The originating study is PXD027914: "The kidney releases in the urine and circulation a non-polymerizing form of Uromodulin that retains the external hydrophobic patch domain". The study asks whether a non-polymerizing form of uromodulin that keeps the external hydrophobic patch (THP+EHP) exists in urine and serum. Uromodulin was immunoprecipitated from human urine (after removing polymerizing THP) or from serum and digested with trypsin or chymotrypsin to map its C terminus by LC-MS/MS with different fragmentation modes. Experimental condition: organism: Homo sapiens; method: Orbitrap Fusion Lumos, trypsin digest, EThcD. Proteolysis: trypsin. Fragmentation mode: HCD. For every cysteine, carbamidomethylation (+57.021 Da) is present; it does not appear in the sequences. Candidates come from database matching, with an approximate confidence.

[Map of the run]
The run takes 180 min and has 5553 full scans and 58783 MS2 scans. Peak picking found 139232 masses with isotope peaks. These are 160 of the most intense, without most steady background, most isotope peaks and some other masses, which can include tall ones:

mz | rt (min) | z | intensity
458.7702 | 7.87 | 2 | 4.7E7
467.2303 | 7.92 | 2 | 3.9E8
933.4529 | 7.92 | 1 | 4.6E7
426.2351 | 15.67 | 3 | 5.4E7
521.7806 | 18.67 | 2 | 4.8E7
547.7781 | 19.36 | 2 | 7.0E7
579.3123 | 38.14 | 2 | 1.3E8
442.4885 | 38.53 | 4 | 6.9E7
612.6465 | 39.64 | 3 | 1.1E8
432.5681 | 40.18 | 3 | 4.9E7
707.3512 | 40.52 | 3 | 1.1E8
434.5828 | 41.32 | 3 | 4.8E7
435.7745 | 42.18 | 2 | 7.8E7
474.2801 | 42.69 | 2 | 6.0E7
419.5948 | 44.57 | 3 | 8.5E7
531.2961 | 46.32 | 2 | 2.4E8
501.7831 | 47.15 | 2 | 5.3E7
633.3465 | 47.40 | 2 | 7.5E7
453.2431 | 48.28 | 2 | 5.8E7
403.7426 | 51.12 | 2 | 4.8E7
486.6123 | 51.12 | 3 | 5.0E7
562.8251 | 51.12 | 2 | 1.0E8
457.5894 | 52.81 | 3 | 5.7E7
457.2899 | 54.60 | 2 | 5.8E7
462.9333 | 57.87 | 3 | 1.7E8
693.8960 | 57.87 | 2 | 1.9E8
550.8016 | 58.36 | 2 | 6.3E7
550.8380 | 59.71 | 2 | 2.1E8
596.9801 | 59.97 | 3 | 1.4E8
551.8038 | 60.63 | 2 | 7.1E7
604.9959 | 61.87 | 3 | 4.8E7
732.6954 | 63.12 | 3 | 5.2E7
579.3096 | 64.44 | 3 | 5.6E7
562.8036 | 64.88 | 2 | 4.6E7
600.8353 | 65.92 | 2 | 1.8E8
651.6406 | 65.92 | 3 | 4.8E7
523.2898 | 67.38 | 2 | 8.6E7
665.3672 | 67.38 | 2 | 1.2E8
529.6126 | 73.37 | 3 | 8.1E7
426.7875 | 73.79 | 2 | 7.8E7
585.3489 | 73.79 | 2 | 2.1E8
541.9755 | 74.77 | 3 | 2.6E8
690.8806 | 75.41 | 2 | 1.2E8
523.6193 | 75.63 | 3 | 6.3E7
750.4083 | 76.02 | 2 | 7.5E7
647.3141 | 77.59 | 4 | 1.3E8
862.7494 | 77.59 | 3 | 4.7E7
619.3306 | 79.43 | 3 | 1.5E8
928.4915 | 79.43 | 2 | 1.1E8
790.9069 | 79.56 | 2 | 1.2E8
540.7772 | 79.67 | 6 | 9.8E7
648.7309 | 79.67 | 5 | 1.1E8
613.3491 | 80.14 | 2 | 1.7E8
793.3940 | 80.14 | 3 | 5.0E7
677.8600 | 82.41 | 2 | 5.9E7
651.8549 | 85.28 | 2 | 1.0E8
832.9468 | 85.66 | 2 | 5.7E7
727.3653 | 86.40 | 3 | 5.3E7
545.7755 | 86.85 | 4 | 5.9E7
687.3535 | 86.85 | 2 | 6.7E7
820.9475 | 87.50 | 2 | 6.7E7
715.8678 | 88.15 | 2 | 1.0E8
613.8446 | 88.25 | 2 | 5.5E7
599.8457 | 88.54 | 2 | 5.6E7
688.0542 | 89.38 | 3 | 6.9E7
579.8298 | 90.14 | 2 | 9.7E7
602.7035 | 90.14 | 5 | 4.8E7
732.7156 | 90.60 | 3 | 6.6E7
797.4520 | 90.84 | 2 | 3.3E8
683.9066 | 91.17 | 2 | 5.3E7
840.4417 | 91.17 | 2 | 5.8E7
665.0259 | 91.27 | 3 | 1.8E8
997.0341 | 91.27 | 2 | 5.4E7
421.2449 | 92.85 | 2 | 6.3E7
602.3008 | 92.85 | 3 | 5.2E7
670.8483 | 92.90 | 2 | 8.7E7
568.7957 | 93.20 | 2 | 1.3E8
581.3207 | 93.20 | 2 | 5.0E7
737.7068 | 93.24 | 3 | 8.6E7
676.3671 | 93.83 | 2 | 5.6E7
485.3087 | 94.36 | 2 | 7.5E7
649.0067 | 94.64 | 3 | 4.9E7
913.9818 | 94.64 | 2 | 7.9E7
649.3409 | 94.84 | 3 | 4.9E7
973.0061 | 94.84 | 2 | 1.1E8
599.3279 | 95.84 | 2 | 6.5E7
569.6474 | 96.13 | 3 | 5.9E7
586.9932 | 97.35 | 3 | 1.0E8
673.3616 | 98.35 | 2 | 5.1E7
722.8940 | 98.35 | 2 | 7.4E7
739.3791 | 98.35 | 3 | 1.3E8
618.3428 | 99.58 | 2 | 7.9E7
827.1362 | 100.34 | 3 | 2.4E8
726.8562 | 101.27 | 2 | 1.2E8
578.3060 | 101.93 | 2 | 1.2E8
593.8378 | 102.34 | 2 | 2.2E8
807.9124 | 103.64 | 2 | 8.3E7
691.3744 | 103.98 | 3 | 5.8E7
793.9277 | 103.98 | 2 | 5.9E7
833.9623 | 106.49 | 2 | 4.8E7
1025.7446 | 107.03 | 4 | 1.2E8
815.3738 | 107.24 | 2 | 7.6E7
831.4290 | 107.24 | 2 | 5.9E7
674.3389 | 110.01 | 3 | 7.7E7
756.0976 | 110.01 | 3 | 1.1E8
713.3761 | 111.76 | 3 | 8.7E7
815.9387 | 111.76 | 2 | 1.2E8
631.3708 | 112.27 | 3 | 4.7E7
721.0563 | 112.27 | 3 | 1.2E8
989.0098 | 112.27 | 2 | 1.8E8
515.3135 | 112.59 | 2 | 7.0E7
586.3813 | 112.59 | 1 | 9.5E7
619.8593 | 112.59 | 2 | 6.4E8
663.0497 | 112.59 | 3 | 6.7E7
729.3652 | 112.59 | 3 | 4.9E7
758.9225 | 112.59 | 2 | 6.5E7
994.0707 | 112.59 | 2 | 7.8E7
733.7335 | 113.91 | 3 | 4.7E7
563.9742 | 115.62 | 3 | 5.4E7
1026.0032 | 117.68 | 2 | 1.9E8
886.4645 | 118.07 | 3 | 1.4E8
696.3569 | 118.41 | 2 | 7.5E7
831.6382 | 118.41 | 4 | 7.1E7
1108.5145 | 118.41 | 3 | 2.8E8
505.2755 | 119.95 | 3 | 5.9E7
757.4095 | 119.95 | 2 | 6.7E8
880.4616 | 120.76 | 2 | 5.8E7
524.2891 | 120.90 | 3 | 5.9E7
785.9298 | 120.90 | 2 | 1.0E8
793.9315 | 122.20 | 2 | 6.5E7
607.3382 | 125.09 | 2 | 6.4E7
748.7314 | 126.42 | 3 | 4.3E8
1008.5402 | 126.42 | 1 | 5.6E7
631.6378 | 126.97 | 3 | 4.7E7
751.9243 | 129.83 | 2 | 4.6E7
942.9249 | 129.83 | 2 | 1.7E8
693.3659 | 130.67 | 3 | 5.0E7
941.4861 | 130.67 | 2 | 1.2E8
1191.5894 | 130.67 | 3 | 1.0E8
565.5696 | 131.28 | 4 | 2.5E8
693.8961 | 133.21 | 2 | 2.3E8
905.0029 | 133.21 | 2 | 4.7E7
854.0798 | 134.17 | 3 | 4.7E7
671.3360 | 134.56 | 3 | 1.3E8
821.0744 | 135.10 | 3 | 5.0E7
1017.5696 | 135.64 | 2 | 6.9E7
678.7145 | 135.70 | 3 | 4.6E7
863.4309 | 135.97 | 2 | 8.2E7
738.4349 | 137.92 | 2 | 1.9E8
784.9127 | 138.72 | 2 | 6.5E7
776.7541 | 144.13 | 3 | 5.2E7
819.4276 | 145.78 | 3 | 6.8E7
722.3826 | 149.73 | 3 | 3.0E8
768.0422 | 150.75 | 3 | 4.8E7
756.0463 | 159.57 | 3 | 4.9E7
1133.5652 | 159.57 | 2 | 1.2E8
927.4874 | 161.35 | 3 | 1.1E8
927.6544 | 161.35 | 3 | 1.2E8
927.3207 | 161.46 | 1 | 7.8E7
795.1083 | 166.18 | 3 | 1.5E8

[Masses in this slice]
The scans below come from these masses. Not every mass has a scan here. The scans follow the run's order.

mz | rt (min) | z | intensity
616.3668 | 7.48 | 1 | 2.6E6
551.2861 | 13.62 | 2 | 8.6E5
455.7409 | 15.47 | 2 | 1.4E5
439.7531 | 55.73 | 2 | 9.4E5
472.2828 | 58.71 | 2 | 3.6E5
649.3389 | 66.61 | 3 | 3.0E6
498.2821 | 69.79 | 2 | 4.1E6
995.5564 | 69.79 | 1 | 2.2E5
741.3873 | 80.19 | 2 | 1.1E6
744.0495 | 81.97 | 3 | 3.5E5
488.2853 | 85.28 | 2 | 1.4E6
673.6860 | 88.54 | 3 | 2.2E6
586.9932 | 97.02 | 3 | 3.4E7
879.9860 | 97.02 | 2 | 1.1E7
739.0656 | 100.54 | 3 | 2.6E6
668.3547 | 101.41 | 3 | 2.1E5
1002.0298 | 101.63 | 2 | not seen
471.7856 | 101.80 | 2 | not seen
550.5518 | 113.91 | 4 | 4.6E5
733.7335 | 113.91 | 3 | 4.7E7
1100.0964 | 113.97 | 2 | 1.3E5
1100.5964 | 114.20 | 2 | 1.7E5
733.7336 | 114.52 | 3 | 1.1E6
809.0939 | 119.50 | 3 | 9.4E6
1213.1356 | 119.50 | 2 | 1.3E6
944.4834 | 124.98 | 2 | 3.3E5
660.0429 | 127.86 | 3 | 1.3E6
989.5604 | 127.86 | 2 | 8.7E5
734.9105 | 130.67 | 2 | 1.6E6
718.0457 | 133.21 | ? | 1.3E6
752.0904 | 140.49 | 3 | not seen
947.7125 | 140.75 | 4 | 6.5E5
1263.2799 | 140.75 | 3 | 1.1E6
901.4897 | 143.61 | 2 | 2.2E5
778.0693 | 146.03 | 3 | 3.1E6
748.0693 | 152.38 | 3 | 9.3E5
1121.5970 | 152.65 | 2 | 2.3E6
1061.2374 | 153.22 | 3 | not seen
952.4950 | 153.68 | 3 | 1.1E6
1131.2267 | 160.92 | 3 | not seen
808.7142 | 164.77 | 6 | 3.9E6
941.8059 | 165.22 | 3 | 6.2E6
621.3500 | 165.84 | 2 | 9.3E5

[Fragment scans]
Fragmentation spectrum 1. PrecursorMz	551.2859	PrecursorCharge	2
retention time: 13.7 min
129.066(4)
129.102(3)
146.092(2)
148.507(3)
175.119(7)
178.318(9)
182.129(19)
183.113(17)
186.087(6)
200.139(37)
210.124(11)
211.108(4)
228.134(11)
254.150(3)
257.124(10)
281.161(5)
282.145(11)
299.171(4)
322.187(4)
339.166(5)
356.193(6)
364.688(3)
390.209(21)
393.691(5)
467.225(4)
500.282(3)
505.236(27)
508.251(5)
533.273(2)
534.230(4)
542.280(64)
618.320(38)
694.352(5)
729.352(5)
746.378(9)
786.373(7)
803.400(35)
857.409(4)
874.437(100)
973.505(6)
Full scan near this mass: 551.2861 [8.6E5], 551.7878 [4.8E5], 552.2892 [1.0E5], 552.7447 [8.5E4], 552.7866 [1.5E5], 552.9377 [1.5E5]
Marked peaks: 129.07 (internal-AG); 175.12 (y1); 186.09 (internal-GQ); 200.14 (a2); 210.12 (b2-18); 211.11 (b2-17); 228.13 (b2); 257.12 (internal-AGQ); 281.16 (b3-18); 282.15 (b3-17); 299.17 (b3); 339.17 (b4-17); 356.19 (b4); 364.69 (y6-18^2); 390.21 (y3); 393.69 (y7-17^2); 467.23 (b5-17); 505.24 (y4); 542.28 (p-18^2); 618.32 (y5); 694.35 (b7-18); 729.35 (y6-17); 746.38 (y6); 786.37 (y7-17); 803.40 (y7); 857.41 (y8-17); 874.44 (y8); 973.51 (y9)
Best match: QVAGQLDSQR
ID confidence: high, 99%

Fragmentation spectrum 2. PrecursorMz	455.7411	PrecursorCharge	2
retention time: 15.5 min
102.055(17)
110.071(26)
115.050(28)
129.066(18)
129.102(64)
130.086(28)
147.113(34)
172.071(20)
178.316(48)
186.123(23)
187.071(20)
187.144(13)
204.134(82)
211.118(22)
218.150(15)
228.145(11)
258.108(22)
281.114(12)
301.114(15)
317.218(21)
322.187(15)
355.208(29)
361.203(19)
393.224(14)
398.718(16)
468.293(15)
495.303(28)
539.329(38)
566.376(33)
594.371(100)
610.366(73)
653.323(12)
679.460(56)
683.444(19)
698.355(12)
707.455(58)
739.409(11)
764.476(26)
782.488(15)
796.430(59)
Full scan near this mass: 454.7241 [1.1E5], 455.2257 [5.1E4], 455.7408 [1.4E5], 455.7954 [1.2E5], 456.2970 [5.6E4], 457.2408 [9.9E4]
Marked peaks: 102.06 (immonium E); 110.07 (immonium H); 115.05 (b1); 129.10 (y1-18); 130.09 (y1-17); 147.11 (y1); 172.07 (b2); 218.15 (y2); 258.11 (internal-GEA); 301.11 (b3); 322.19 (internal-ALH); 355.21 (y3); 361.20 (y7-18^2); 393.22 (internal-AALH); 398.72 (y8^2); 468.29 (y4); 539.33 (y5); 610.37 (y6); 739.41 (y7); 796.43 (y8)
Best match: (carb)-AGEAALHAK
ID confidence: fairly high, 85%
Also possible: something else (very low, 15%)

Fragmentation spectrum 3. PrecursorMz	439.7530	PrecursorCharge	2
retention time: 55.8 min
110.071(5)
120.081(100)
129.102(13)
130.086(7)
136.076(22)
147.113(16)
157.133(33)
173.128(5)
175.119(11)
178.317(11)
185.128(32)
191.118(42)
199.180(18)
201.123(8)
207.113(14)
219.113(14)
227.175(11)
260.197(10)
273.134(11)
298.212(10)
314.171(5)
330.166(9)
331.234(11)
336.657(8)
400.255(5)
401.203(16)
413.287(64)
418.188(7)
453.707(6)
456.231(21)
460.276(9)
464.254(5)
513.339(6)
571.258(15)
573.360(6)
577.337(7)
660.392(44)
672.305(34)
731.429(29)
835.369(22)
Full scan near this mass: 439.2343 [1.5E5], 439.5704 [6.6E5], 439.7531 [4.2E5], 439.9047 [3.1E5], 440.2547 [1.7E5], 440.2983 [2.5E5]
Marked peaks: 120.08 (immonium F); 129.10 (y1-18); 130.09 (y1-17); 147.11 (y1); 191.12 (a2); 219.11 (b2); 260.20 (y2); 314.17 (internal-LEA); 330.17 (internal-SLE); 331.23 (y3); 401.20 (internal-ASLE); 460.28 (y4); 573.36 (y5); 660.39 (y6); 731.43 (y7)
Best match: FASLEALK
ID confidence: high, 99%

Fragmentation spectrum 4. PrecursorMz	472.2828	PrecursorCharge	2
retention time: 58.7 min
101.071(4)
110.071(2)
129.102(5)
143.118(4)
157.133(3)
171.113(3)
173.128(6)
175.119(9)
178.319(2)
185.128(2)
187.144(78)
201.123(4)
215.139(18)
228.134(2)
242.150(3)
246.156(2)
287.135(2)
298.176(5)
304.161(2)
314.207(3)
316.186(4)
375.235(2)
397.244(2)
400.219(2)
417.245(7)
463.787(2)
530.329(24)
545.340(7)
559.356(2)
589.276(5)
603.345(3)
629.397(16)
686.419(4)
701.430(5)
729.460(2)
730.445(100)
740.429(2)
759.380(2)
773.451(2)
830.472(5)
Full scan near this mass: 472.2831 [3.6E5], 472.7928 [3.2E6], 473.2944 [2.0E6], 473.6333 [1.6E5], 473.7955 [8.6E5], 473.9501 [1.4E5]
Marked peaks: 143.12 (a2); 171.11 (b2); 175.12 (y1); 228.13 (b3); 375.24 (y3); 603.35 (y5); 773.45 (y7); 830.47 (y8)
Best match: LGGLEVISR
ID confidence: fairly high, 90%
Probable second peptide in the scan: TITVLIER (2+), giving 215.14 (b2); 304.16 (y2); 316.19 (b3); 417.25 (y3); 530.33 (y4); 629.40 (y5); 730.45 (y6)

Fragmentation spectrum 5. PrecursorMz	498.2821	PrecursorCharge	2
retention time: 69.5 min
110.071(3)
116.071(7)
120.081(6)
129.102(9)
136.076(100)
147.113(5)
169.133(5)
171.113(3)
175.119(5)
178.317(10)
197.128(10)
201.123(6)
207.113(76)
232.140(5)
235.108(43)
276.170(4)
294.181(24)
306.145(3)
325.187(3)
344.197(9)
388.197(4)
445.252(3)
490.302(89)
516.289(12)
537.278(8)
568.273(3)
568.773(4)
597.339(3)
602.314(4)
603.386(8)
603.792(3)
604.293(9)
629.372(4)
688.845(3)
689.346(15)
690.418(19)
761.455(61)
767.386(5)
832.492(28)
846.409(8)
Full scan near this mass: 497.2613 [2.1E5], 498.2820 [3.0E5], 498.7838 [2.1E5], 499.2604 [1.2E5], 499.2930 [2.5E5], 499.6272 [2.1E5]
Marked peaks: 120.08 (immonium F); 129.10 (y1-18); 136.08 (immonium Y); 147.11 (y1); 169.13 (internal-PV-28); 197.13 (internal-PV); 201.12 (internal-SI); 207.11 (a2); 235.11 (b2); 276.17 (y2-18); 294.18 (y2); 306.15 (b3); 344.20 (internal-PVF); 490.30 (y4); 603.39 (y5); 690.42 (y6); 761.46 (y7); 832.49 (y8)
Best match: YAASIPVFK
ID confidence: high, 99%

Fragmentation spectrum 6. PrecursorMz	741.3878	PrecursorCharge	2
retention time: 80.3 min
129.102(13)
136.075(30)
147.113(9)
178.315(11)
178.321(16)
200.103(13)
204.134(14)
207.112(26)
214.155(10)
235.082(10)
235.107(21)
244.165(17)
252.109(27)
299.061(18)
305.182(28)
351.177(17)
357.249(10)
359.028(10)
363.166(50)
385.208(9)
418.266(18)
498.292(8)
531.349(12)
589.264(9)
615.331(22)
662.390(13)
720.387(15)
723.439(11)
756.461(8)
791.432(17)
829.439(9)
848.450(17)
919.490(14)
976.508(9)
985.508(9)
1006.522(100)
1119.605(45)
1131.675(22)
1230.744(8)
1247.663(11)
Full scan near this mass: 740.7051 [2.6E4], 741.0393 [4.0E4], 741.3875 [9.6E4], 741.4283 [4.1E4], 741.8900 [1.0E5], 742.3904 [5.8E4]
Marked peaks: 129.10 (y1-18); 136.08 (immonium Y); 147.11 (y1); 200.10 (internal-AQ); 204.13 (y2); 207.11 (a2); 235.11 (b2); 305.18 (y3); 363.17 (b3); 418.27 (y4); 531.35 (y5); 615.33 (y11-18^2); 662.39 (y6); 791.43 (y7); 919.49 (y8); 1006.52 (y9); 1119.61 (y10); 1247.66 (y11)
Best match: YAQISQEMLLTGK
ID confidence: high, 99%

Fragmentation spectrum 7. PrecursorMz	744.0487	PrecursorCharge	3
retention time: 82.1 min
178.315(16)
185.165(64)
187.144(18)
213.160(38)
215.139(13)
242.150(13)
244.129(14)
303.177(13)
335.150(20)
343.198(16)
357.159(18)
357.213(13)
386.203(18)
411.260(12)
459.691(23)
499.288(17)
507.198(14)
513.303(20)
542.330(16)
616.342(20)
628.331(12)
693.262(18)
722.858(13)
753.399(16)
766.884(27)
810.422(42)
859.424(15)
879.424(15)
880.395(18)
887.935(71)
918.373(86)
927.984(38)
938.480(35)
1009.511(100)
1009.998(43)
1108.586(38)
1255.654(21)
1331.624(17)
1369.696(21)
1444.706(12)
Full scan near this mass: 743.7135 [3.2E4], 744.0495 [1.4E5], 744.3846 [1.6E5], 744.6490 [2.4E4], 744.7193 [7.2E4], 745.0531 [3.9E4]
Marked peaks: 185.17 (a2); 213.16 (b2); 244.13 (internal-SGV); 303.18 (y3); 357.21 (b4); 513.30 (b6); 616.34 (y6); 628.33 (y12^2); 753.40 (y7); 766.88 (y14^2); 810.42 (y8); 859.42 (y16^2); 879.42 (y17-17^2); 887.94 (y17^2); 938.48 (y9); 1009.51 (y10); 1108.59 (y11); 1255.65 (y12); 1369.70 (y13)
Best match: VLSGVGGQYNFVAQGHALEGAR
ID confidence: high, 99%

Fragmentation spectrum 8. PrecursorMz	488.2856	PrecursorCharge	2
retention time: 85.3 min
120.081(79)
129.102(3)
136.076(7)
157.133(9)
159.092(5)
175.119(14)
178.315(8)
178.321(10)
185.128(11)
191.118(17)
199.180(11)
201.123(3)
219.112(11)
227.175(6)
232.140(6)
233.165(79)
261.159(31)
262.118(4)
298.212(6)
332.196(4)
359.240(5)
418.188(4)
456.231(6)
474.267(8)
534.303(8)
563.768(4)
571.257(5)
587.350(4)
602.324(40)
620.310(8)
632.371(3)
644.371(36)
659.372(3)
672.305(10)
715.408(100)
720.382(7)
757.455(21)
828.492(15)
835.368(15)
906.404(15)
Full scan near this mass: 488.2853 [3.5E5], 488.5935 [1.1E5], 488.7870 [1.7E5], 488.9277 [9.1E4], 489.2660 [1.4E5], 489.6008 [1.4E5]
Marked peaks: 120.08 (immonium F); 175.12 (y1); 191.12 (internal-FA-28); 199.18 (internal-LL-28); 219.11 (internal-FA); 227.18 (internal-LL); 232.14 (y2); 233.17 (a2); 261.16 (b2); 332.20 (b3); 474.27 (y4); 587.35 (y5); 644.37 (y6); 715.41 (y7)
Best match: LFAGLLEGR
ID confidence: medium, 65%
Also possible: AFIGLLEGR (very low, 30%)
More than one sequence is compatible with the scan.
Probable second peptide in the scan: FLALLAYTDSHGR (3+), giving 456.23 (y4); 571.26 (y5); 672.31 (y6); 835.37 (y7); 906.40 (y8)

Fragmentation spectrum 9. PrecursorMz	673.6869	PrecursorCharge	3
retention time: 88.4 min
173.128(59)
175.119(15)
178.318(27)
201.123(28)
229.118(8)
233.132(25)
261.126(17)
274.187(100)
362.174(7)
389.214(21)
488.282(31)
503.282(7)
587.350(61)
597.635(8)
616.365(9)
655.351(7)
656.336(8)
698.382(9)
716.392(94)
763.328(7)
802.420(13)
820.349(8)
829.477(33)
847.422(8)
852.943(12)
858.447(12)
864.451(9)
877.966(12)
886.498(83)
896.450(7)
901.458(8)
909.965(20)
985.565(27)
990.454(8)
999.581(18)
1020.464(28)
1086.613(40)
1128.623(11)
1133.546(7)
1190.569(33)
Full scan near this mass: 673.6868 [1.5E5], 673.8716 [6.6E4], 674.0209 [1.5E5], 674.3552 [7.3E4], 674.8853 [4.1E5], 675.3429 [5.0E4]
Marked peaks: 173.13 (a2); 175.12 (y1); 201.12 (b2); 229.12 (internal-EV); 274.19 (y2); 389.21 (y3); 488.28 (y4); 587.35 (y5); 698.38 (y6-18); 716.39 (y6); 763.33 (b7); 802.42 (y14^2); 829.48 (y7); 852.94 (y15^2); 877.97 (y16-64^2); 886.50 (y8); 901.46 (y16-17^2); 909.97 (y16^2); 999.58 (y9); 1020.46 (b9); 1128.62 (y10); 1133.55 (b10); 1190.57 (b11)
Best match: SLNTM(ox)AEKELGIEVVDVR
ID confidence: high, 99%

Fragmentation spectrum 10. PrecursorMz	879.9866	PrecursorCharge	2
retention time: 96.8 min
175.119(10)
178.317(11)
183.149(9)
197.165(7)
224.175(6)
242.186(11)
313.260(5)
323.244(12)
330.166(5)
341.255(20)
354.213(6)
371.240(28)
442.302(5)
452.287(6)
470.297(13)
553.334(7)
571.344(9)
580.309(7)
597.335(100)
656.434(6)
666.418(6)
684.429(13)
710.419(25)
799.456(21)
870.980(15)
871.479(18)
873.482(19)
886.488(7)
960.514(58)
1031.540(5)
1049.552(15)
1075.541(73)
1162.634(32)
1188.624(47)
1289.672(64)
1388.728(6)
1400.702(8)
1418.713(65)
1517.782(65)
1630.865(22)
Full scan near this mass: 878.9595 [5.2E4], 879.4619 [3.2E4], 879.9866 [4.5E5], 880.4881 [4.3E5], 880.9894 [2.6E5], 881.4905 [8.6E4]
Marked peaks: 175.12 (y1); 224.18 (b2-18); 242.19 (b2); 313.26 (a3); 323.24 (b3-18); 330.17 (internal-VET); 341.26 (b3); 354.21 (y3-17); 371.24 (y3); 442.30 (a4); 452.29 (b4-18); 470.30 (b4); 553.33 (b5-18); 571.34 (b5); 580.31 (y5-17); 597.34 (y5); 656.43 (a6); 666.42 (b6-18); 684.43 (b6); 710.42 (y6); 799.46 (b7); 870.98 (p-18^2); 871.48 (p-17^2); 873.48 (y7); 886.49 (b8); 960.51 (y8); 1031.54 (b9-18); 1049.55 (b9); 1075.54 (y9); 1162.63 (b10); 1188.62 (y10); 1289.67 (y11); 1388.73 (b12); 1400.70 (y12-18); 1418.71 (y12); 1517.78 (y13); 1630.87 (y14)
Best match: KLVETLDSYIPEPVR
ID confidence: high, 99%

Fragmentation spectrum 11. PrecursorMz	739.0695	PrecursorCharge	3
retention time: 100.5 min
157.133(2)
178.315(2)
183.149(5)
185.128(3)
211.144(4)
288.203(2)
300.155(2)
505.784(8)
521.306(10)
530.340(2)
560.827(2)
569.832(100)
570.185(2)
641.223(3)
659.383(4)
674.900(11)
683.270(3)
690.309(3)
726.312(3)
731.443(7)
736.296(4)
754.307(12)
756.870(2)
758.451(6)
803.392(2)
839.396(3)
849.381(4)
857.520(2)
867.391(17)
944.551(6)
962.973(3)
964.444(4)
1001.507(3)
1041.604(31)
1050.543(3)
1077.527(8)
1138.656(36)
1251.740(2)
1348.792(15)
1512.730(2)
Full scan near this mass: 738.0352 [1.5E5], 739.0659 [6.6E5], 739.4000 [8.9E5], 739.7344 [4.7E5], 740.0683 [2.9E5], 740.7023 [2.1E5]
Marked peaks: 157.13 (a2); 183.15 (internal-IP-28); 185.13 (b2); 211.14 (internal-IP); 300.16 (b3); 521.31 (y9^2); 530.34 (y4); 560.83 (y10-18^2); 569.83 (y10^2); 659.38 (y5); 674.90 (y12^2); 690.31 (b7-64); 726.31 (a7); 731.44 (y13^2); 736.30 (b7-18); 754.31 (b7); 758.45 (y6); 803.39 (b8-64); 839.40 (a8); 849.38 (b8-18); 857.52 (y7); 867.39 (b8); 944.55 (y8); 964.44 (b9); 1041.60 (y9); 1077.53 (b10); 1138.66 (y10); 1251.74 (y11); 1348.79 (y12)
Best match: IADSM(ox)GYIPLPPSVVEQVRK
ID confidence: fairly high, 90%

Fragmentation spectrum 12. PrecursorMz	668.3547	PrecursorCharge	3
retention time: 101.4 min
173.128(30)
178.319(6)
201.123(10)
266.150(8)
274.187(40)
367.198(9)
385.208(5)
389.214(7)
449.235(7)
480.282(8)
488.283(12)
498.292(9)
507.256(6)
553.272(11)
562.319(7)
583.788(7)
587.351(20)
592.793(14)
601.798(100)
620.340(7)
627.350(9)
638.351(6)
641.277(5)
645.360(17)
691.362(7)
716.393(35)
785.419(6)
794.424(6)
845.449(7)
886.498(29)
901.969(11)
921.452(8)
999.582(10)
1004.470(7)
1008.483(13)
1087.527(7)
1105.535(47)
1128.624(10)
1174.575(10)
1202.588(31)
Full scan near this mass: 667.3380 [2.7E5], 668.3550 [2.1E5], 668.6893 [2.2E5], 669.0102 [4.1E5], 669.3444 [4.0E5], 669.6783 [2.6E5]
Against scan 9, this peptide measures about 16.00 Da lighter. Shared peaks include that scan's y2, y3, y4, y5, y6, y8, y9 and y10. Shifted by that mass, divided by the ion's charge: that scan's b9 to 1004.47, b11 to 1174.58, y14^2 to 794.42, y16^2 to 901.97.
Marked peaks: 173.13 (a2); 201.12 (b2); 274.19 (y2); 389.21 (y3); 488.28 (y4); 587.35 (y5); 716.39 (y6); 785.42 (y14-18^2); 794.42 (y14^2); 886.50 (y8); 901.97 (y16^2); 999.58 (y9); 1004.47 (b9); 1128.62 (y10); 1174.58 (b11)
Best match: SLNTMAEKELGIEVVDVR
ID confidence: high, 99%

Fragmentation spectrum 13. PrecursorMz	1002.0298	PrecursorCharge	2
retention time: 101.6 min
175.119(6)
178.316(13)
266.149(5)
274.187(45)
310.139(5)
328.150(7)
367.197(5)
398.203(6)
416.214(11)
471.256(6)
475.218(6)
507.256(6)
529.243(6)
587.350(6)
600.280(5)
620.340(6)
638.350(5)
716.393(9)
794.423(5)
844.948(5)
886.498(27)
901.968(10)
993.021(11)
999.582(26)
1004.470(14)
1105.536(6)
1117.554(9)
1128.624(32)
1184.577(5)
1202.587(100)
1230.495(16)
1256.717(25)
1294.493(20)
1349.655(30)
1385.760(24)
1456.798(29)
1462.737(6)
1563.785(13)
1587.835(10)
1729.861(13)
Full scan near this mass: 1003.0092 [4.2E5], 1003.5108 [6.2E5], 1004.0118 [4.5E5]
Same neutral mass as scan 12, at another charge and at about the same time. Shared peaks include that scan's y2, y5, y6, y8, y9, y10, y14^2 and y16^2.
Marked peaks: 175.12 (y1); 274.19 (y2); 398.20 (b4-18); 416.21 (b4); 471.26 (y4-17); 529.24 (b5-18); 587.35 (y5); 600.28 (b6-18); 716.39 (y6); 794.42 (y14^2); 844.95 (y15^2); 886.50 (y8); 901.97 (y16^2); 993.02 (p-18^2); 999.58 (y9); 1004.47 (b9); 1117.55 (b10); 1128.62 (y10); 1256.72 (y11); 1385.76 (y12); 1456.80 (y13); 1587.84 (y14); 1729.86 (b16)
Best match: SLNTMAEKELGIEVVDVR
ID confidence: high, 99%

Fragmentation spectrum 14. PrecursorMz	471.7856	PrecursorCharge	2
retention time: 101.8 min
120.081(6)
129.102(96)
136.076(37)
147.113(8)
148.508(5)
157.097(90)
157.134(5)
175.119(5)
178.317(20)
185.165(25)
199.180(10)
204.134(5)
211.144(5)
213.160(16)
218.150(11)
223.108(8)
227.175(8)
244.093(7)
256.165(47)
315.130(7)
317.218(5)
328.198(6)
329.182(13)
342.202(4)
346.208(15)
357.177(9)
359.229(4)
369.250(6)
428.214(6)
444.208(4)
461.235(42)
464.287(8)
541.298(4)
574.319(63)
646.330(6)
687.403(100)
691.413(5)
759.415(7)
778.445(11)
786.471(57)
Marked peaks: 129.10 (a1); 147.11 (y1); 157.10 (b1); 185.17 (internal-VL-28); 199.18 (internal-LI-28); 213.16 (internal-VL); 218.15 (y2); 227.18 (internal-LI); 244.09 (internal-DQ); 256.17 (b2); 315.13 (internal-DQA); 328.20 (y3-18); 329.18 (y3-17); 342.20 (internal-LID); 346.21 (y3); 357.18 (internal-IDQ); 369.25 (b3); 428.21 (internal-IDQA); 444.21 (y4-17); 461.24 (y4); 574.32 (y5); 687.40 (y6); 778.45 (b7-18); 786.47 (y7)
Best match: (carb)-IVLIDQAK
ID confidence: fairly high, 90%

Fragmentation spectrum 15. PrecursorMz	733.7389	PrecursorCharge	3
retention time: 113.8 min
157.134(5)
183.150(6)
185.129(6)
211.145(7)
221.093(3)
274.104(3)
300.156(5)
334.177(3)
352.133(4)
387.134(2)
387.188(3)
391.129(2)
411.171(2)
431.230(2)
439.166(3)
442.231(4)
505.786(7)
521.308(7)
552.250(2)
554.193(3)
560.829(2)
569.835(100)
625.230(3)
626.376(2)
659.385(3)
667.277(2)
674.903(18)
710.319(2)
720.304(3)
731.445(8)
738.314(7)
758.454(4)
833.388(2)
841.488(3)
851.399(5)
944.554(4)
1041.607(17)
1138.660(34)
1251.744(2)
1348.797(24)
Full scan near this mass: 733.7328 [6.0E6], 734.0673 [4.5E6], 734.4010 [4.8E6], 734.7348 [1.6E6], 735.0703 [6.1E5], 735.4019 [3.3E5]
Compared with scan 11, this peptide measures about 15.99 Da lighter. Shared peaks include that scan's y9, y9^2, y10, y10^2, y11, y12, y12^2 and y13^2. Shifted by that mass: that scan's b7 to 738.31, b8 to 851.40.
Marked peaks: 157.13 (a2); 183.15 (internal-IP-28); 185.13 (b2); 211.15 (internal-IP); 221.09 (internal-GY); 274.10 (internal-ADS); 300.16 (b3); 334.18 (internal-GYI); 352.13 (internal-MGY); 387.19 (b4); 391.13 (internal-DSMG); 431.23 (internal-GYIP); 439.17 (internal-SMGY); 521.31 (y9^2); 560.83 (y10-18^2); 569.84 (y10^2); 626.38 (y11^2); 659.39 (y5); 674.90 (y12^2); 710.32 (a7); 720.30 (b7-18); 731.45 (y13^2); 738.31 (b7); 758.45 (y6); 833.39 (b8-18); 841.49 (y15^2); 851.40 (b8); 944.55 (y8); 1041.61 (y9); 1138.66 (y10); 1251.74 (y11); 1348.80 (y12)
Best match: IADSMGYIPLPPSVVEQVRK
ID confidence: fairly high, 90%

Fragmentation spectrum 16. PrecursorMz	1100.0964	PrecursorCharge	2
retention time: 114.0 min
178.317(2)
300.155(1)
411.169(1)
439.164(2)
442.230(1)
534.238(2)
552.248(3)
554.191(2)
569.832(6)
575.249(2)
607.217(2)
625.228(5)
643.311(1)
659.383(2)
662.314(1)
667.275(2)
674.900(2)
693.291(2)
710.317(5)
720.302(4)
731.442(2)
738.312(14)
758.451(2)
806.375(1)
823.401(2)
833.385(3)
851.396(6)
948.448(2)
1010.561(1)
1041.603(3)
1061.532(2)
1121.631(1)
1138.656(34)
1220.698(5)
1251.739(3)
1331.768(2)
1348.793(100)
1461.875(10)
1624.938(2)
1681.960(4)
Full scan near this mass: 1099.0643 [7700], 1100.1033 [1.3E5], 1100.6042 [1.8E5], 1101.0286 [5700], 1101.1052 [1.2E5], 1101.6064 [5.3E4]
Same neutral mass as scan 15, at another charge and at about the same time. Recurring here: scan 15's y6, y9, y10, y10^2, y11, y12, y12^2 and y13^2.
Marked peaks: 300.16 (b3); 439.16 (internal-SMGY); 569.83 (y10^2); 575.25 (b6); 659.38 (y5); 674.90 (y12^2); 710.32 (a7); 720.30 (b7-18); 731.44 (y13^2); 738.31 (b7); 758.45 (y6); 823.40 (a8); 833.39 (b8-18); 851.40 (b8); 948.45 (b9); 1041.60 (y9); 1061.53 (b10); 1121.63 (y10-17); 1138.66 (y10); 1251.74 (y11); 1331.77 (y12-17); 1348.79 (y12); 1461.88 (y13); 1624.94 (y14); 1681.96 (y15)
Best match: IADSMGYIPLPPSVVEQVRK
ID confidence: high, 99%

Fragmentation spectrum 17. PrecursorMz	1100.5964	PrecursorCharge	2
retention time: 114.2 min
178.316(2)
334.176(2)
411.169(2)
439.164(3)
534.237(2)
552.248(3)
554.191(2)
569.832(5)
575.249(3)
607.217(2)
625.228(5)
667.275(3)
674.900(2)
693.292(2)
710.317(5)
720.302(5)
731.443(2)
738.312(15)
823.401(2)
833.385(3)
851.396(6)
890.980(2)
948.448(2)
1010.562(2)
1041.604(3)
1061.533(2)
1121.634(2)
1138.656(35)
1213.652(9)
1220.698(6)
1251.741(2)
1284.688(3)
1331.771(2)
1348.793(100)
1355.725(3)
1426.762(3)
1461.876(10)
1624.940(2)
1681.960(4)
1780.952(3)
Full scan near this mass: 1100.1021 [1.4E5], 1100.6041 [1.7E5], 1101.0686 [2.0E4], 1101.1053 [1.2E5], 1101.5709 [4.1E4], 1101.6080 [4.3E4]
Marked peaks: 334.18 (internal-GYI); 439.16 (internal-SMGY); 569.83 (y10^2); 575.25 (b6); 674.90 (y12^2); 710.32 (a7); 720.30 (b7-18); 731.44 (y13^2); 738.31 (b7); 823.40 (a8); 833.39 (b8-18); 851.40 (b8); 948.45 (b9); 1041.60 (y9); 1061.53 (b10); 1121.63 (y10-17); 1138.66 (y10); 1251.74 (y11); 1331.77 (y12-17); 1348.79 (y12); 1461.88 (y13); 1624.94 (y14); 1681.96 (y15)
Best match: IADSMGYIPLPPSVVEQVRK isolated at M+1
ID confidence: fairly high, 90%

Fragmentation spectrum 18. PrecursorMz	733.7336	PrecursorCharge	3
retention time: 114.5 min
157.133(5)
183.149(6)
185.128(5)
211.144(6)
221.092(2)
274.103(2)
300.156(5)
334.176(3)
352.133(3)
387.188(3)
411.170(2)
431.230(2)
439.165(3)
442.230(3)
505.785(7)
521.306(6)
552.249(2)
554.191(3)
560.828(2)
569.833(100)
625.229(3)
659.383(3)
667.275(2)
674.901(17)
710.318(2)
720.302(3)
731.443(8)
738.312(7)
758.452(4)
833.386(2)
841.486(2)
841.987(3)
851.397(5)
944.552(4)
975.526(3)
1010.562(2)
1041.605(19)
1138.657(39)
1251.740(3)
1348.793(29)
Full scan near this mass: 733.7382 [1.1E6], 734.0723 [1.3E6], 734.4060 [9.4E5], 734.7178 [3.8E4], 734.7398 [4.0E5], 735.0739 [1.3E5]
The same neutral mass as scan 16, at another charge. The peaks in common include that scan's y6, y9, y10, y10^2, y11, y12, y12^2 and y13^2.
Marked peaks: 157.13 (a2); 183.15 (internal-IP-28); 185.13 (b2); 211.14 (internal-IP); 221.09 (internal-GY); 274.10 (internal-ADS); 300.16 (b3); 334.18 (internal-GYI); 352.13 (internal-MGY); 387.19 (b4); 431.23 (internal-GYIP); 439.17 (internal-SMGY); 521.31 (y9^2); 560.83 (y10-18^2); 569.83 (y10^2); 659.38 (y5); 674.90 (y12^2); 710.32 (a7); 720.30 (b7-18); 731.44 (y13^2); 738.31 (b7); 758.45 (y6); 833.39 (b8-18); 841.49 (y15^2); 841.99 (y15^2 13C); 851.40 (b8); 944.55 (y8); 1041.61 (y9); 1138.66 (y10); 1251.74 (y11); 1348.79 (y12)
Best match: IADSMGYIPLPPSVVEQVRK
ID confidence: high, 99%

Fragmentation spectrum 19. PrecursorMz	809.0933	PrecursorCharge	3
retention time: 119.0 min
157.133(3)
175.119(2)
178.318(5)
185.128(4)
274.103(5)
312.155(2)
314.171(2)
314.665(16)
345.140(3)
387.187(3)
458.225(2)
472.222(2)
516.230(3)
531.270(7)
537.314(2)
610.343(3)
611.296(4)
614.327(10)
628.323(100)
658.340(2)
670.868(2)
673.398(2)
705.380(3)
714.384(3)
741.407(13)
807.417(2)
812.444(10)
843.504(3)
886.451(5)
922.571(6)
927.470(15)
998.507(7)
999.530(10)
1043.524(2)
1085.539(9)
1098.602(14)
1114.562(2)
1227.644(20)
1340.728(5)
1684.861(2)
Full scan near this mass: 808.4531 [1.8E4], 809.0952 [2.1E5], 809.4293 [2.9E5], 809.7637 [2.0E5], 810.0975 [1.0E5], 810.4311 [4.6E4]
Marked peaks: 157.13 (a2); 175.12 (y1); 185.13 (b2); 274.10 (internal-SAD); 314.17 (b3); 314.67 (y5^2); 345.14 (internal-SADA); 387.19 (internal-ISAD); 531.27 (y4); 611.30 (y5-17); 614.33 (b11^2); 628.32 (y5); 658.34 (b6); 670.87 (b12^2); 705.38 (b13-18^2); 714.38 (b13^2); 741.41 (y6); 807.42 (b15^2); 812.44 (y7); 886.45 (b8); 927.47 (y8); 998.51 (y9); 999.53 (b9); 1085.54 (y10); 1098.60 (b10); 1227.64 (b11); 1340.73 (b12); 1684.86 (b16)
Best match: IAEESKLDLVEISADAIPPVCR
ID confidence: high, 99%

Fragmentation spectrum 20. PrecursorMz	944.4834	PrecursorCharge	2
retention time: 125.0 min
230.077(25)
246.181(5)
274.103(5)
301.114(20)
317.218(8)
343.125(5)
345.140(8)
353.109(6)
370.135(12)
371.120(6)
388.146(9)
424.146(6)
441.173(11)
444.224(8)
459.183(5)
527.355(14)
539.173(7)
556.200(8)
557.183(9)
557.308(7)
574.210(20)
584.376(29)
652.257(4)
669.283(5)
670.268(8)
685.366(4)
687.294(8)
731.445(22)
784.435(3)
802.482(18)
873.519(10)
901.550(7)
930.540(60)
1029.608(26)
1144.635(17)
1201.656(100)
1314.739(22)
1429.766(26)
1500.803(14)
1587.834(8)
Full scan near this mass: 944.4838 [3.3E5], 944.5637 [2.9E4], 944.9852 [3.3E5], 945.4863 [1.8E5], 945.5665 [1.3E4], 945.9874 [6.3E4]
Marked peaks: 230.08 (b2); 246.18 (y2); 274.10 (internal-SAD); 301.11 (b3); 317.22 (y3); 345.14 (internal-ASAD); 370.14 (b4-18); 371.12 (b4-17); 388.15 (b4); 441.17 (b5-18); 459.18 (b5); 527.36 (y5); 556.20 (b6-18); 557.18 (b6-17); 574.21 (b6); 584.38 (y6); 669.28 (b7-18); 670.27 (b7-17); 687.29 (b7); 731.45 (y7); 802.48 (y8); 873.52 (y9); 930.54 (y10); 1029.61 (y11); 1144.64 (y12); 1201.66 (y13); 1314.74 (y14); 1429.77 (y15); 1500.80 (y16); 1587.83 (y17)
Best match: DNASADIGDVGAAFGPIAVK
ID confidence: fairly high, 90%

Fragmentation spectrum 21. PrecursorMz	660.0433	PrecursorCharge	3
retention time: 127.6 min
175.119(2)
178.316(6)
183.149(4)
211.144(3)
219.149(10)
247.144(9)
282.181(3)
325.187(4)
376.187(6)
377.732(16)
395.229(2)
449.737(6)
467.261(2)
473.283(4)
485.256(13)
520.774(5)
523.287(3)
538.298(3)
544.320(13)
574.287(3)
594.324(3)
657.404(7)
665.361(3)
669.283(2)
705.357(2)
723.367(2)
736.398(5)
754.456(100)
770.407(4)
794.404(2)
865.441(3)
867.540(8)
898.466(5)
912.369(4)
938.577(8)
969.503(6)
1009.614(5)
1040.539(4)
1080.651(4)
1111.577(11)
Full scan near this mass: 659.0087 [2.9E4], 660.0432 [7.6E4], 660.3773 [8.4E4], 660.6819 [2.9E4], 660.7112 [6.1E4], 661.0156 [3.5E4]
Marked peaks: 175.12 (y1); 183.15 (internal-IP-28); 211.14 (internal-IP); 219.15 (a2); 247.14 (b2); 282.18 (internal-AIP); 325.19 (internal-PVQ); 376.19 (b3); 377.73 (y7^2); 395.23 (internal-PTPV); 467.26 (internal-PVQAA); 473.28 (y4); 523.29 (internal-PTPVQ); 538.30 (internal-PVQAAA); 544.32 (y5); 574.29 (b5); 594.32 (internal-PTPVQA); 657.40 (y6); 754.46 (y7); 770.41 (b7); 867.54 (y8); 898.47 (b8); 938.58 (y9); 969.50 (b9); 1009.61 (y10); 1040.54 (b10); 1080.65 (y11); 1111.58 (b11)
Best match: FVEPTPVQAAAIPLALQGR
ID confidence: high, 99%

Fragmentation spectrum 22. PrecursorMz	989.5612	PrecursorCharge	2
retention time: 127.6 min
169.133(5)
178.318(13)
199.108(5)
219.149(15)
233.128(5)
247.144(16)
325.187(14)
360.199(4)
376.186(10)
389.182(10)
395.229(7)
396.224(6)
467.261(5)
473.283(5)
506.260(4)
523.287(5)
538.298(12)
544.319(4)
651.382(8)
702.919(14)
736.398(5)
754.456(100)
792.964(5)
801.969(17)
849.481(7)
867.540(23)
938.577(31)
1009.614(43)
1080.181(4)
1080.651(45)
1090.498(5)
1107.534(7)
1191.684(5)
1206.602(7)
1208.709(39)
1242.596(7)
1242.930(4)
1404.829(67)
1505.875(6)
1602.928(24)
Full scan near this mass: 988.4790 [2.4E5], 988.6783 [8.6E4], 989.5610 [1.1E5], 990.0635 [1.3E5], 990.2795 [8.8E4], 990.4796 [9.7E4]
The same neutral mass as scan 21, at another charge and at about the same time. Recurring here: scan 21's b3, y4, y5, y7, y8, y9, y10 and y11.
Marked peaks: 199.11 (internal-PT); 219.15 (a2); 247.14 (b2); 325.19 (internal-PVQ); 360.20 (y3); 376.19 (b3); 395.23 (internal-PTPV); 396.22 (internal-PVQA); 467.26 (internal-PVQAA); 473.28 (y4); 523.29 (internal-PTPVQ); 538.30 (internal-PVQAAA); 544.32 (y5); 702.92 (y14^2); 754.46 (y7); 792.96 (y16-18^2); 801.97 (y16^2); 867.54 (y8); 938.58 (y9); 1009.61 (y10); 1080.65 (y11); 1191.68 (y12-17); 1208.71 (y12); 1404.83 (y14); 1505.88 (y15); 1602.93 (y16)
Best match: FVEPTPVQAAAIPLALQGR
ID confidence: high, 99%

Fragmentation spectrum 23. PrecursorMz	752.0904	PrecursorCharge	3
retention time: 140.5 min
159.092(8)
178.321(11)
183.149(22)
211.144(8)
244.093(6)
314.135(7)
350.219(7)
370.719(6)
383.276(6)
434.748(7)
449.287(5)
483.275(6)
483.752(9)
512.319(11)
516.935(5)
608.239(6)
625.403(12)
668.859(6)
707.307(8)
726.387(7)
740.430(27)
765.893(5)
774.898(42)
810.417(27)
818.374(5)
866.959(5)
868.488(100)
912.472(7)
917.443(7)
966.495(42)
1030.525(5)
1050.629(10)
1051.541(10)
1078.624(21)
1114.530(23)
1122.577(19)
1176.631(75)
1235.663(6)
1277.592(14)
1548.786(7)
Marked peaks: 183.15 (internal-PL-28); 211.14 (internal-PL); 244.09 (internal-DQ); 370.72 (b6^2); 383.28 (b3); 434.75 (b7^2); 483.28 (b8^2); 483.75 (y8^2); 512.32 (b4); 608.24 (internal-PSYEM); 625.40 (b5); 707.31 (internal-PSYEMV); 740.43 (b6); 868.49 (b7); 966.50 (y8); 1050.63 (a9); 1078.62 (b9); 1176.63 (y10)
Best match: RLIELDQPLPLPSYEMVLK
ID confidence: fairly high, 90%

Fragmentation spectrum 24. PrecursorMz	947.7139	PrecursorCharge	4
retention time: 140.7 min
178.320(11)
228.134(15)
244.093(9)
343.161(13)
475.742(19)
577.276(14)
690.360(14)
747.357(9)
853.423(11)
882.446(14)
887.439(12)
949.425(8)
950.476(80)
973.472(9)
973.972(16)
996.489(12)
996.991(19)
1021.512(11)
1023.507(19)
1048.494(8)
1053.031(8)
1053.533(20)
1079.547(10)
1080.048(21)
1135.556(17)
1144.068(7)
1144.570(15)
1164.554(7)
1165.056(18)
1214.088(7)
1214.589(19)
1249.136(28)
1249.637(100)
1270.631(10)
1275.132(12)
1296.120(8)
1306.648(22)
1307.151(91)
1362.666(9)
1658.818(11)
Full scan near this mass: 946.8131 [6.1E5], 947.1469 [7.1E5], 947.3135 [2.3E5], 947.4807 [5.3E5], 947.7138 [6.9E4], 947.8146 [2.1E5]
Marked peaks: 343.16 (internal-EVN); 475.74 (y8^2); 577.28 (y5); 690.36 (y6); 853.42 (y7); 949.43 (b9); 950.48 (y8); 1021.51 (y9); 1048.49 (b10); 1135.56 (y10); 1164.55 (b22^2); 1165.06 (b22^2 13C); 1270.63 (y23^2); 1658.82 (y15)
Best match: IDQAAYESAVAEPLNASYHVPTPEVNAPYIAEMAR
ID confidence: fairly high, 90%

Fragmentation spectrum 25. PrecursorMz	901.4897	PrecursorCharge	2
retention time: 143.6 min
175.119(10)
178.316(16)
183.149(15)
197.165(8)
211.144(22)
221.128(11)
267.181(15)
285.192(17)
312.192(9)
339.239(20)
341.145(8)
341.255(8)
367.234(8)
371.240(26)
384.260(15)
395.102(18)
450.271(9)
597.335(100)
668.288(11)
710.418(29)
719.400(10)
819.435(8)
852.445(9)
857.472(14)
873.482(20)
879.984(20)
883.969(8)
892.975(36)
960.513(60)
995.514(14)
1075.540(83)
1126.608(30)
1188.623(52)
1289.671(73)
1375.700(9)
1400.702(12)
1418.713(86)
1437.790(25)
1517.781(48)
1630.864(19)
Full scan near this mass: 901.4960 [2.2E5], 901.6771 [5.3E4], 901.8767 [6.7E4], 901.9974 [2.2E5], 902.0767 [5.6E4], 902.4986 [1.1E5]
Compared with scan 10, this peptide measures about 43.01 Da heavier. Recurring here: that scan's y7, y8, y9, y10, y11, y12, y13 and y14. Shifted by that mass: scan 10's b2 to 285.19, b3 to 384.26.
Marked peaks: 175.12 (y1); 183.15 (internal-IP-28); 211.14 (internal-IP); 267.18 (b2-18); 285.19 (b2); 367.23 (b3-17); 371.24 (y3); 384.26 (b3); 597.34 (y5); 710.42 (y6); 873.48 (y7); 892.98 (p-17^2); 960.51 (y8); 1075.54 (y9); 1188.62 (y10); 1289.67 (y11); 1400.70 (y12-18); 1418.71 (y12); 1517.78 (y13); 1630.86 (y14)
Best match: (carb)-KLVETLDSYIPEPVR
ID confidence: fairly high, 85%
Also possible: something else (very low, 15%)

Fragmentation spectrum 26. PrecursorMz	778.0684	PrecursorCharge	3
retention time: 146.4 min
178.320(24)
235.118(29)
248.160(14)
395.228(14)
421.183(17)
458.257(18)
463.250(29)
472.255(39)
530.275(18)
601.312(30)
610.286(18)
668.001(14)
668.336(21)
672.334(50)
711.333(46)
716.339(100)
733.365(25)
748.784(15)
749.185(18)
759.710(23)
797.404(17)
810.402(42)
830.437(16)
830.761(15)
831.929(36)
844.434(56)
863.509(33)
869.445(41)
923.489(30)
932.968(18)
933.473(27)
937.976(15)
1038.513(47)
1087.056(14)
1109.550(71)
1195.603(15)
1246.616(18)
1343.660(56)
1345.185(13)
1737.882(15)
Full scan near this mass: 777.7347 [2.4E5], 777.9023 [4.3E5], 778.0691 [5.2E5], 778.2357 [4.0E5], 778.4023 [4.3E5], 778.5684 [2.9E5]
Marked peaks: nothing assigned
Best match: not identified

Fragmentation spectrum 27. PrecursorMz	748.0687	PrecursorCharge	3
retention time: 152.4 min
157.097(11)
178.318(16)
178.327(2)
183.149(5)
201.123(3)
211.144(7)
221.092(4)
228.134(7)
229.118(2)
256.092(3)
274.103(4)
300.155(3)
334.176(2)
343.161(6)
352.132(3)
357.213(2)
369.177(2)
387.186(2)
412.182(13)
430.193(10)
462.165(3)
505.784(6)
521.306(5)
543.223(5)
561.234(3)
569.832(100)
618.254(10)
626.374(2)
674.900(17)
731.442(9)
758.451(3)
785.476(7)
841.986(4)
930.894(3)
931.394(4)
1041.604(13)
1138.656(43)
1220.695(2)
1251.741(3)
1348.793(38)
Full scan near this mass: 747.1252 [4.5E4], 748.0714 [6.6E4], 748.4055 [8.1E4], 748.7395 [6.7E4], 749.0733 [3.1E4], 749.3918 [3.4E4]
Against scan 15, this peptide measures about 42.99 Da heavier. Shared peaks include scan 15's y9^2, y10, y10^2, y11, y11^2, y12, y12^2 and y13^2.
Marked peaks: 157.10 (b1); 183.15 (internal-IP-28); 201.12 (internal-VE-28); 211.14 (internal-IP); 221.09 (internal-GY); 228.13 (b2); 229.12 (internal-VE); 256.09 (internal-ADS-18); 274.10 (internal-ADS); 334.18 (internal-GYI); 343.16 (b3); 352.13 (internal-MGY); 412.18 (b4-18); 430.19 (b4); 521.31 (y9^2); 543.22 (b5-18); 561.23 (b5); 569.83 (y10^2); 618.25 (b6); 626.37 (y11^2); 674.90 (y12^2); 731.44 (y13^2); 758.45 (y6); 1041.60 (y9); 1138.66 (y10); 1251.74 (y11); 1348.79 (y12)
Best match: (carb)-IADSMGYIPLPPSVVEQVRK
ID confidence: fairly high, 90%

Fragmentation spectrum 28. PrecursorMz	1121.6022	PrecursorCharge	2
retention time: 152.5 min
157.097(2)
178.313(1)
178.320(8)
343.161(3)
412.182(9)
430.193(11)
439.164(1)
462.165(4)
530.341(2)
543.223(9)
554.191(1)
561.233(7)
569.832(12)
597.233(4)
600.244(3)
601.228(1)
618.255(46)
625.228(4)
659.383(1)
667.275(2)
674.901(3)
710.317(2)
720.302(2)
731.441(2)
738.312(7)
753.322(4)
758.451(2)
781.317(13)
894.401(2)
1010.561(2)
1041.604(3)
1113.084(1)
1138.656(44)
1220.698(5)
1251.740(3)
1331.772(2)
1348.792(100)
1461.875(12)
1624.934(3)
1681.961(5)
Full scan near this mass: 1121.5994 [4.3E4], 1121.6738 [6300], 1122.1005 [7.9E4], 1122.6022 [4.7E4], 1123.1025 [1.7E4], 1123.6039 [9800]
Same neutral mass as scan 27, in a different charge state and at about the same time. Shared peaks include that scan's y6, y9, y10, y10^2, y11, y12, y12^2 and y13^2.
Marked peaks: 157.10 (b1); 343.16 (b3); 412.18 (b4-18); 430.19 (b4); 439.16 (internal-SMGY); 530.34 (y4); 543.22 (b5-18); 561.23 (b5); 569.83 (y10^2); 600.24 (b6-18); 618.26 (b6); 659.38 (y5); 674.90 (y12^2); 731.44 (y13^2); 753.32 (a7); 758.45 (y6); 781.32 (b7); 894.40 (b8); 1041.60 (y9); 1113.08 (p-17^2); 1138.66 (y10); 1251.74 (y11); 1331.77 (y12-17); 1348.79 (y12); 1461.88 (y13); 1624.93 (y14); 1681.96 (y15)
Best match: (carb)-IADSMGYIPLPPSVVEQVRK
ID confidence: fairly high, 90%

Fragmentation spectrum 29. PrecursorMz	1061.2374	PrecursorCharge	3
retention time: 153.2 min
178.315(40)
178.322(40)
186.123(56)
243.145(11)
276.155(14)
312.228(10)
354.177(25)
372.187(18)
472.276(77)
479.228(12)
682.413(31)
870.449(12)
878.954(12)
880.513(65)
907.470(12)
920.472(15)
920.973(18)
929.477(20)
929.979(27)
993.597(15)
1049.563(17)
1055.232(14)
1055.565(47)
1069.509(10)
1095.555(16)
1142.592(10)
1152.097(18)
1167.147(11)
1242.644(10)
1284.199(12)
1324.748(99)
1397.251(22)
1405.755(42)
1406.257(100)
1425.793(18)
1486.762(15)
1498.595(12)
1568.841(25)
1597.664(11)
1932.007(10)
Marked peaks: 186.12 (internal-GK); 243.15 (internal-GGK); 276.16 (y2); 354.18 (b4-18); 372.19 (b4); 472.28 (y4); 479.23 (internal-PFYA); 682.41 (y6); 878.95 (b16^2); 880.51 (y8); 920.47 (b17-18^2); 920.97 (b17-18^2 13C); 929.48 (b17^2); 929.98 (b17^2 13C); 993.60 (y9); 1055.23 (p-18^3); 1055.57 (p-17^3); 1142.59 (b21-18^2); 1324.75 (y12); 1397.25 (y25-17^2); 1405.76 (y25^2); 1406.26 (y25^2 13C); 1425.79 (y13)
Best match: EGGKPFYALLQTLSNHTPYALPTPLPVEK
ID confidence: fairly high, 90%

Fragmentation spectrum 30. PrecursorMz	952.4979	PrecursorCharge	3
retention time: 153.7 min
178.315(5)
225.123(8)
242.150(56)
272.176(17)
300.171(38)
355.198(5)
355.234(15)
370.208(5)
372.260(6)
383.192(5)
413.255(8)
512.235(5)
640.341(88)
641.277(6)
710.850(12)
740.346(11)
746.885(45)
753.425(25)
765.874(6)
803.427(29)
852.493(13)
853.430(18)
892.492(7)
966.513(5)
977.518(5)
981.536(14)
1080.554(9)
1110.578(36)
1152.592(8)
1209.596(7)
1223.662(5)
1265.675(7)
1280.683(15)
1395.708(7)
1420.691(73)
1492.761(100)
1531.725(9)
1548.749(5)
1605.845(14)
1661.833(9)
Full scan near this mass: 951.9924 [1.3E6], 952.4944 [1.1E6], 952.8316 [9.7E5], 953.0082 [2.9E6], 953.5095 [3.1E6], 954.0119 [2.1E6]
Marked peaks: nothing assigned
Best match: ISLSCTQIETLNASTDNIGHILDVIK
ID confidence: low, 60%
Also possible: something else (low, 40%)
Probable second peptide in the scan: WLLPDGIEEVLPPEAAR (2+), giving 300.17 (b2); 413.26 (b3); 640.34 (y6); 753.43 (y7); 852.49 (y8); 981.54 (y9); 1110.58 (y10); 1152.59 (b10); 1223.66 (y11); 1265.68 (b11); 1280.68 (y12); 1395.71 (y13); 1492.76 (y14); 1605.85 (y15)

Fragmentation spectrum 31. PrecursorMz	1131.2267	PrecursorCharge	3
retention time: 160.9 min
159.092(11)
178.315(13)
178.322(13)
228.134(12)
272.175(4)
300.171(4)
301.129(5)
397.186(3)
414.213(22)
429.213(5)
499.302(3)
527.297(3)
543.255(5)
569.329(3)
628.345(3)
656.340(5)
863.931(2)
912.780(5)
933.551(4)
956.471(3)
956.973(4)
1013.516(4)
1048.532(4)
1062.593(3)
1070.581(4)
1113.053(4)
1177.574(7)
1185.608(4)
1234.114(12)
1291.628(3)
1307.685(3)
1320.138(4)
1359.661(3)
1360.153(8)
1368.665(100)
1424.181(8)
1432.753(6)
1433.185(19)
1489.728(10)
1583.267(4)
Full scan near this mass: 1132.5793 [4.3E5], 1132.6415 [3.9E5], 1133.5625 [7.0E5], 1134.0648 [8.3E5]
Marked peaks: 159.09 (immonium W); 228.13 (b2); 272.18 (internal-WL-28); 300.17 (internal-WL); 301.13 (internal-NW); 397.19 (b3-17); 414.21 (b3); 429.21 (internal-WLE); 499.30 (a4); 527.30 (b4); 543.26 (internal-NWLE); 628.35 (a5); 656.34 (b5); 863.93 (y16^2); 956.47 (y18^2); 956.97 (y18^2 13C); 1048.53 (y20^2); 1070.58 (y9); 1113.05 (y21^2); 1177.57 (y22^2); 1185.61 (y10); 1234.11 (y23^2); 1291.63 (y24^2); 1320.14 (y25^2); 1359.66 (y26-18^2); 1360.15 (y26-18^2 13C); 1368.67 (y26^2); 1433.19 (y27^2); 1489.73 (y28^2)
Best match: LNWLEPGDIEEALNAANAIGDDRLQQQGQGR
ID confidence: high, 99%

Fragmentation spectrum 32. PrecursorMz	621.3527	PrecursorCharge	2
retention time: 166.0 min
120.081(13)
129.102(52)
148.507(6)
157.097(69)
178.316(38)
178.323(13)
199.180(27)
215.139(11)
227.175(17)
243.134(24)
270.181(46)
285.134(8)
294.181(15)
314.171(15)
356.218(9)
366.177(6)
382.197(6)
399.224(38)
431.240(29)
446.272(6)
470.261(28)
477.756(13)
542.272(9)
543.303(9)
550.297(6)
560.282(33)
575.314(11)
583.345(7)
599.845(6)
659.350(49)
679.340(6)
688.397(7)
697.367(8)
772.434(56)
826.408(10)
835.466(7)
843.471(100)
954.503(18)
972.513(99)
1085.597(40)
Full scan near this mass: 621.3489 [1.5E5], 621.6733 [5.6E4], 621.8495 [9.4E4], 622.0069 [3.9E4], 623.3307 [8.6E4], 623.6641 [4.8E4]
Marked peaks: nothing assigned
Best match: no reliable match

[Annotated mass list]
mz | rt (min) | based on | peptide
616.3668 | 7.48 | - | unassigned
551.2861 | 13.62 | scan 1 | QVAGQLDSQR
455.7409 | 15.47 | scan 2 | (carb)-AGEAALHAK
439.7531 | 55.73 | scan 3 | FASLEALK
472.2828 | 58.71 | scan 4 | LGGLEVISR
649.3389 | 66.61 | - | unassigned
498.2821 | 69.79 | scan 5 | YAASIPVFK
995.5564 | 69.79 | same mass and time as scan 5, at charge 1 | YAASIPVFK
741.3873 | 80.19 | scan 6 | YAQISQEMLLTGK
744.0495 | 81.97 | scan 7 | VLSGVGGQYNFVAQGHALEGAR
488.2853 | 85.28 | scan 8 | LFAGLLEGR (uncertain)
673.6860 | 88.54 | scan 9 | SLNTM(ox)AEKELGIEVVDVR
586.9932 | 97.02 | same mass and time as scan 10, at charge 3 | KLVETLDSYIPEPVR
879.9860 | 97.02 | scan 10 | KLVETLDSYIPEPVR
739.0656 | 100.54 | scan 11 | IADSM(ox)GYIPLPPSVVEQVRK
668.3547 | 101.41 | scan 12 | SLNTMAEKELGIEVVDVR
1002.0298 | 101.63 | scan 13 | SLNTMAEKELGIEVVDVR
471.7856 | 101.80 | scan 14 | (carb)-IVLIDQAK
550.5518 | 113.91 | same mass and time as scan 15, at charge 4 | IADSMGYIPLPPSVVEQVRK
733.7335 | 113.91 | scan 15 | IADSMGYIPLPPSVVEQVRK
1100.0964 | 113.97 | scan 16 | IADSMGYIPLPPSVVEQVRK
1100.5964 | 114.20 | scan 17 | IADSMGYIPLPPSVVEQVRK isolated at M+1
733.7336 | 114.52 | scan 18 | IADSMGYIPLPPSVVEQVRK
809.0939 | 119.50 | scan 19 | IAEESKLDLVEISADAIPPVCR
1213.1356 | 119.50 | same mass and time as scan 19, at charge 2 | IAEESKLDLVEISADAIPPVCR
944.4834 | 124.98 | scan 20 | DNASADIGDVGAAFGPIAVK
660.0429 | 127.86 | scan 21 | FVEPTPVQAAAIPLALQGR
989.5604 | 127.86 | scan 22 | FVEPTPVQAAAIPLALQGR
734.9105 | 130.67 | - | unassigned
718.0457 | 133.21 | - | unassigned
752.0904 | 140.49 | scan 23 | RLIELDQPLPLPSYEMVLK
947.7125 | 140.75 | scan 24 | IDQAAYESAVAEPLNASYHVPTPEVNAPYIAEMAR
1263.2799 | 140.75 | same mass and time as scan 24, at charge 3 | IDQAAYESAVAEPLNASYHVPTPEVNAPYIAEMAR
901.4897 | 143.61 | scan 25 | (carb)-KLVETLDSYIPEPVR
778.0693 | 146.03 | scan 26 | unassigned
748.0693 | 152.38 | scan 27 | (carb)-IADSMGYIPLPPSVVEQVRK
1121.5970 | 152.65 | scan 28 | (carb)-IADSMGYIPLPPSVVEQVRK
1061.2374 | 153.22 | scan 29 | EGGKPFYALLQTLSNHTPYALPTPLPVEK
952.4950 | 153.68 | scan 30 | ISLSCTQIETLNASTDNIGHILDVIK (uncertain)
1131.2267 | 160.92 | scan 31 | LNWLEPGDIEEALNAANAIGDDRLQQQGQGR
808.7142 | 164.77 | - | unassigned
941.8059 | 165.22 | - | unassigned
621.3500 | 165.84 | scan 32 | unassigned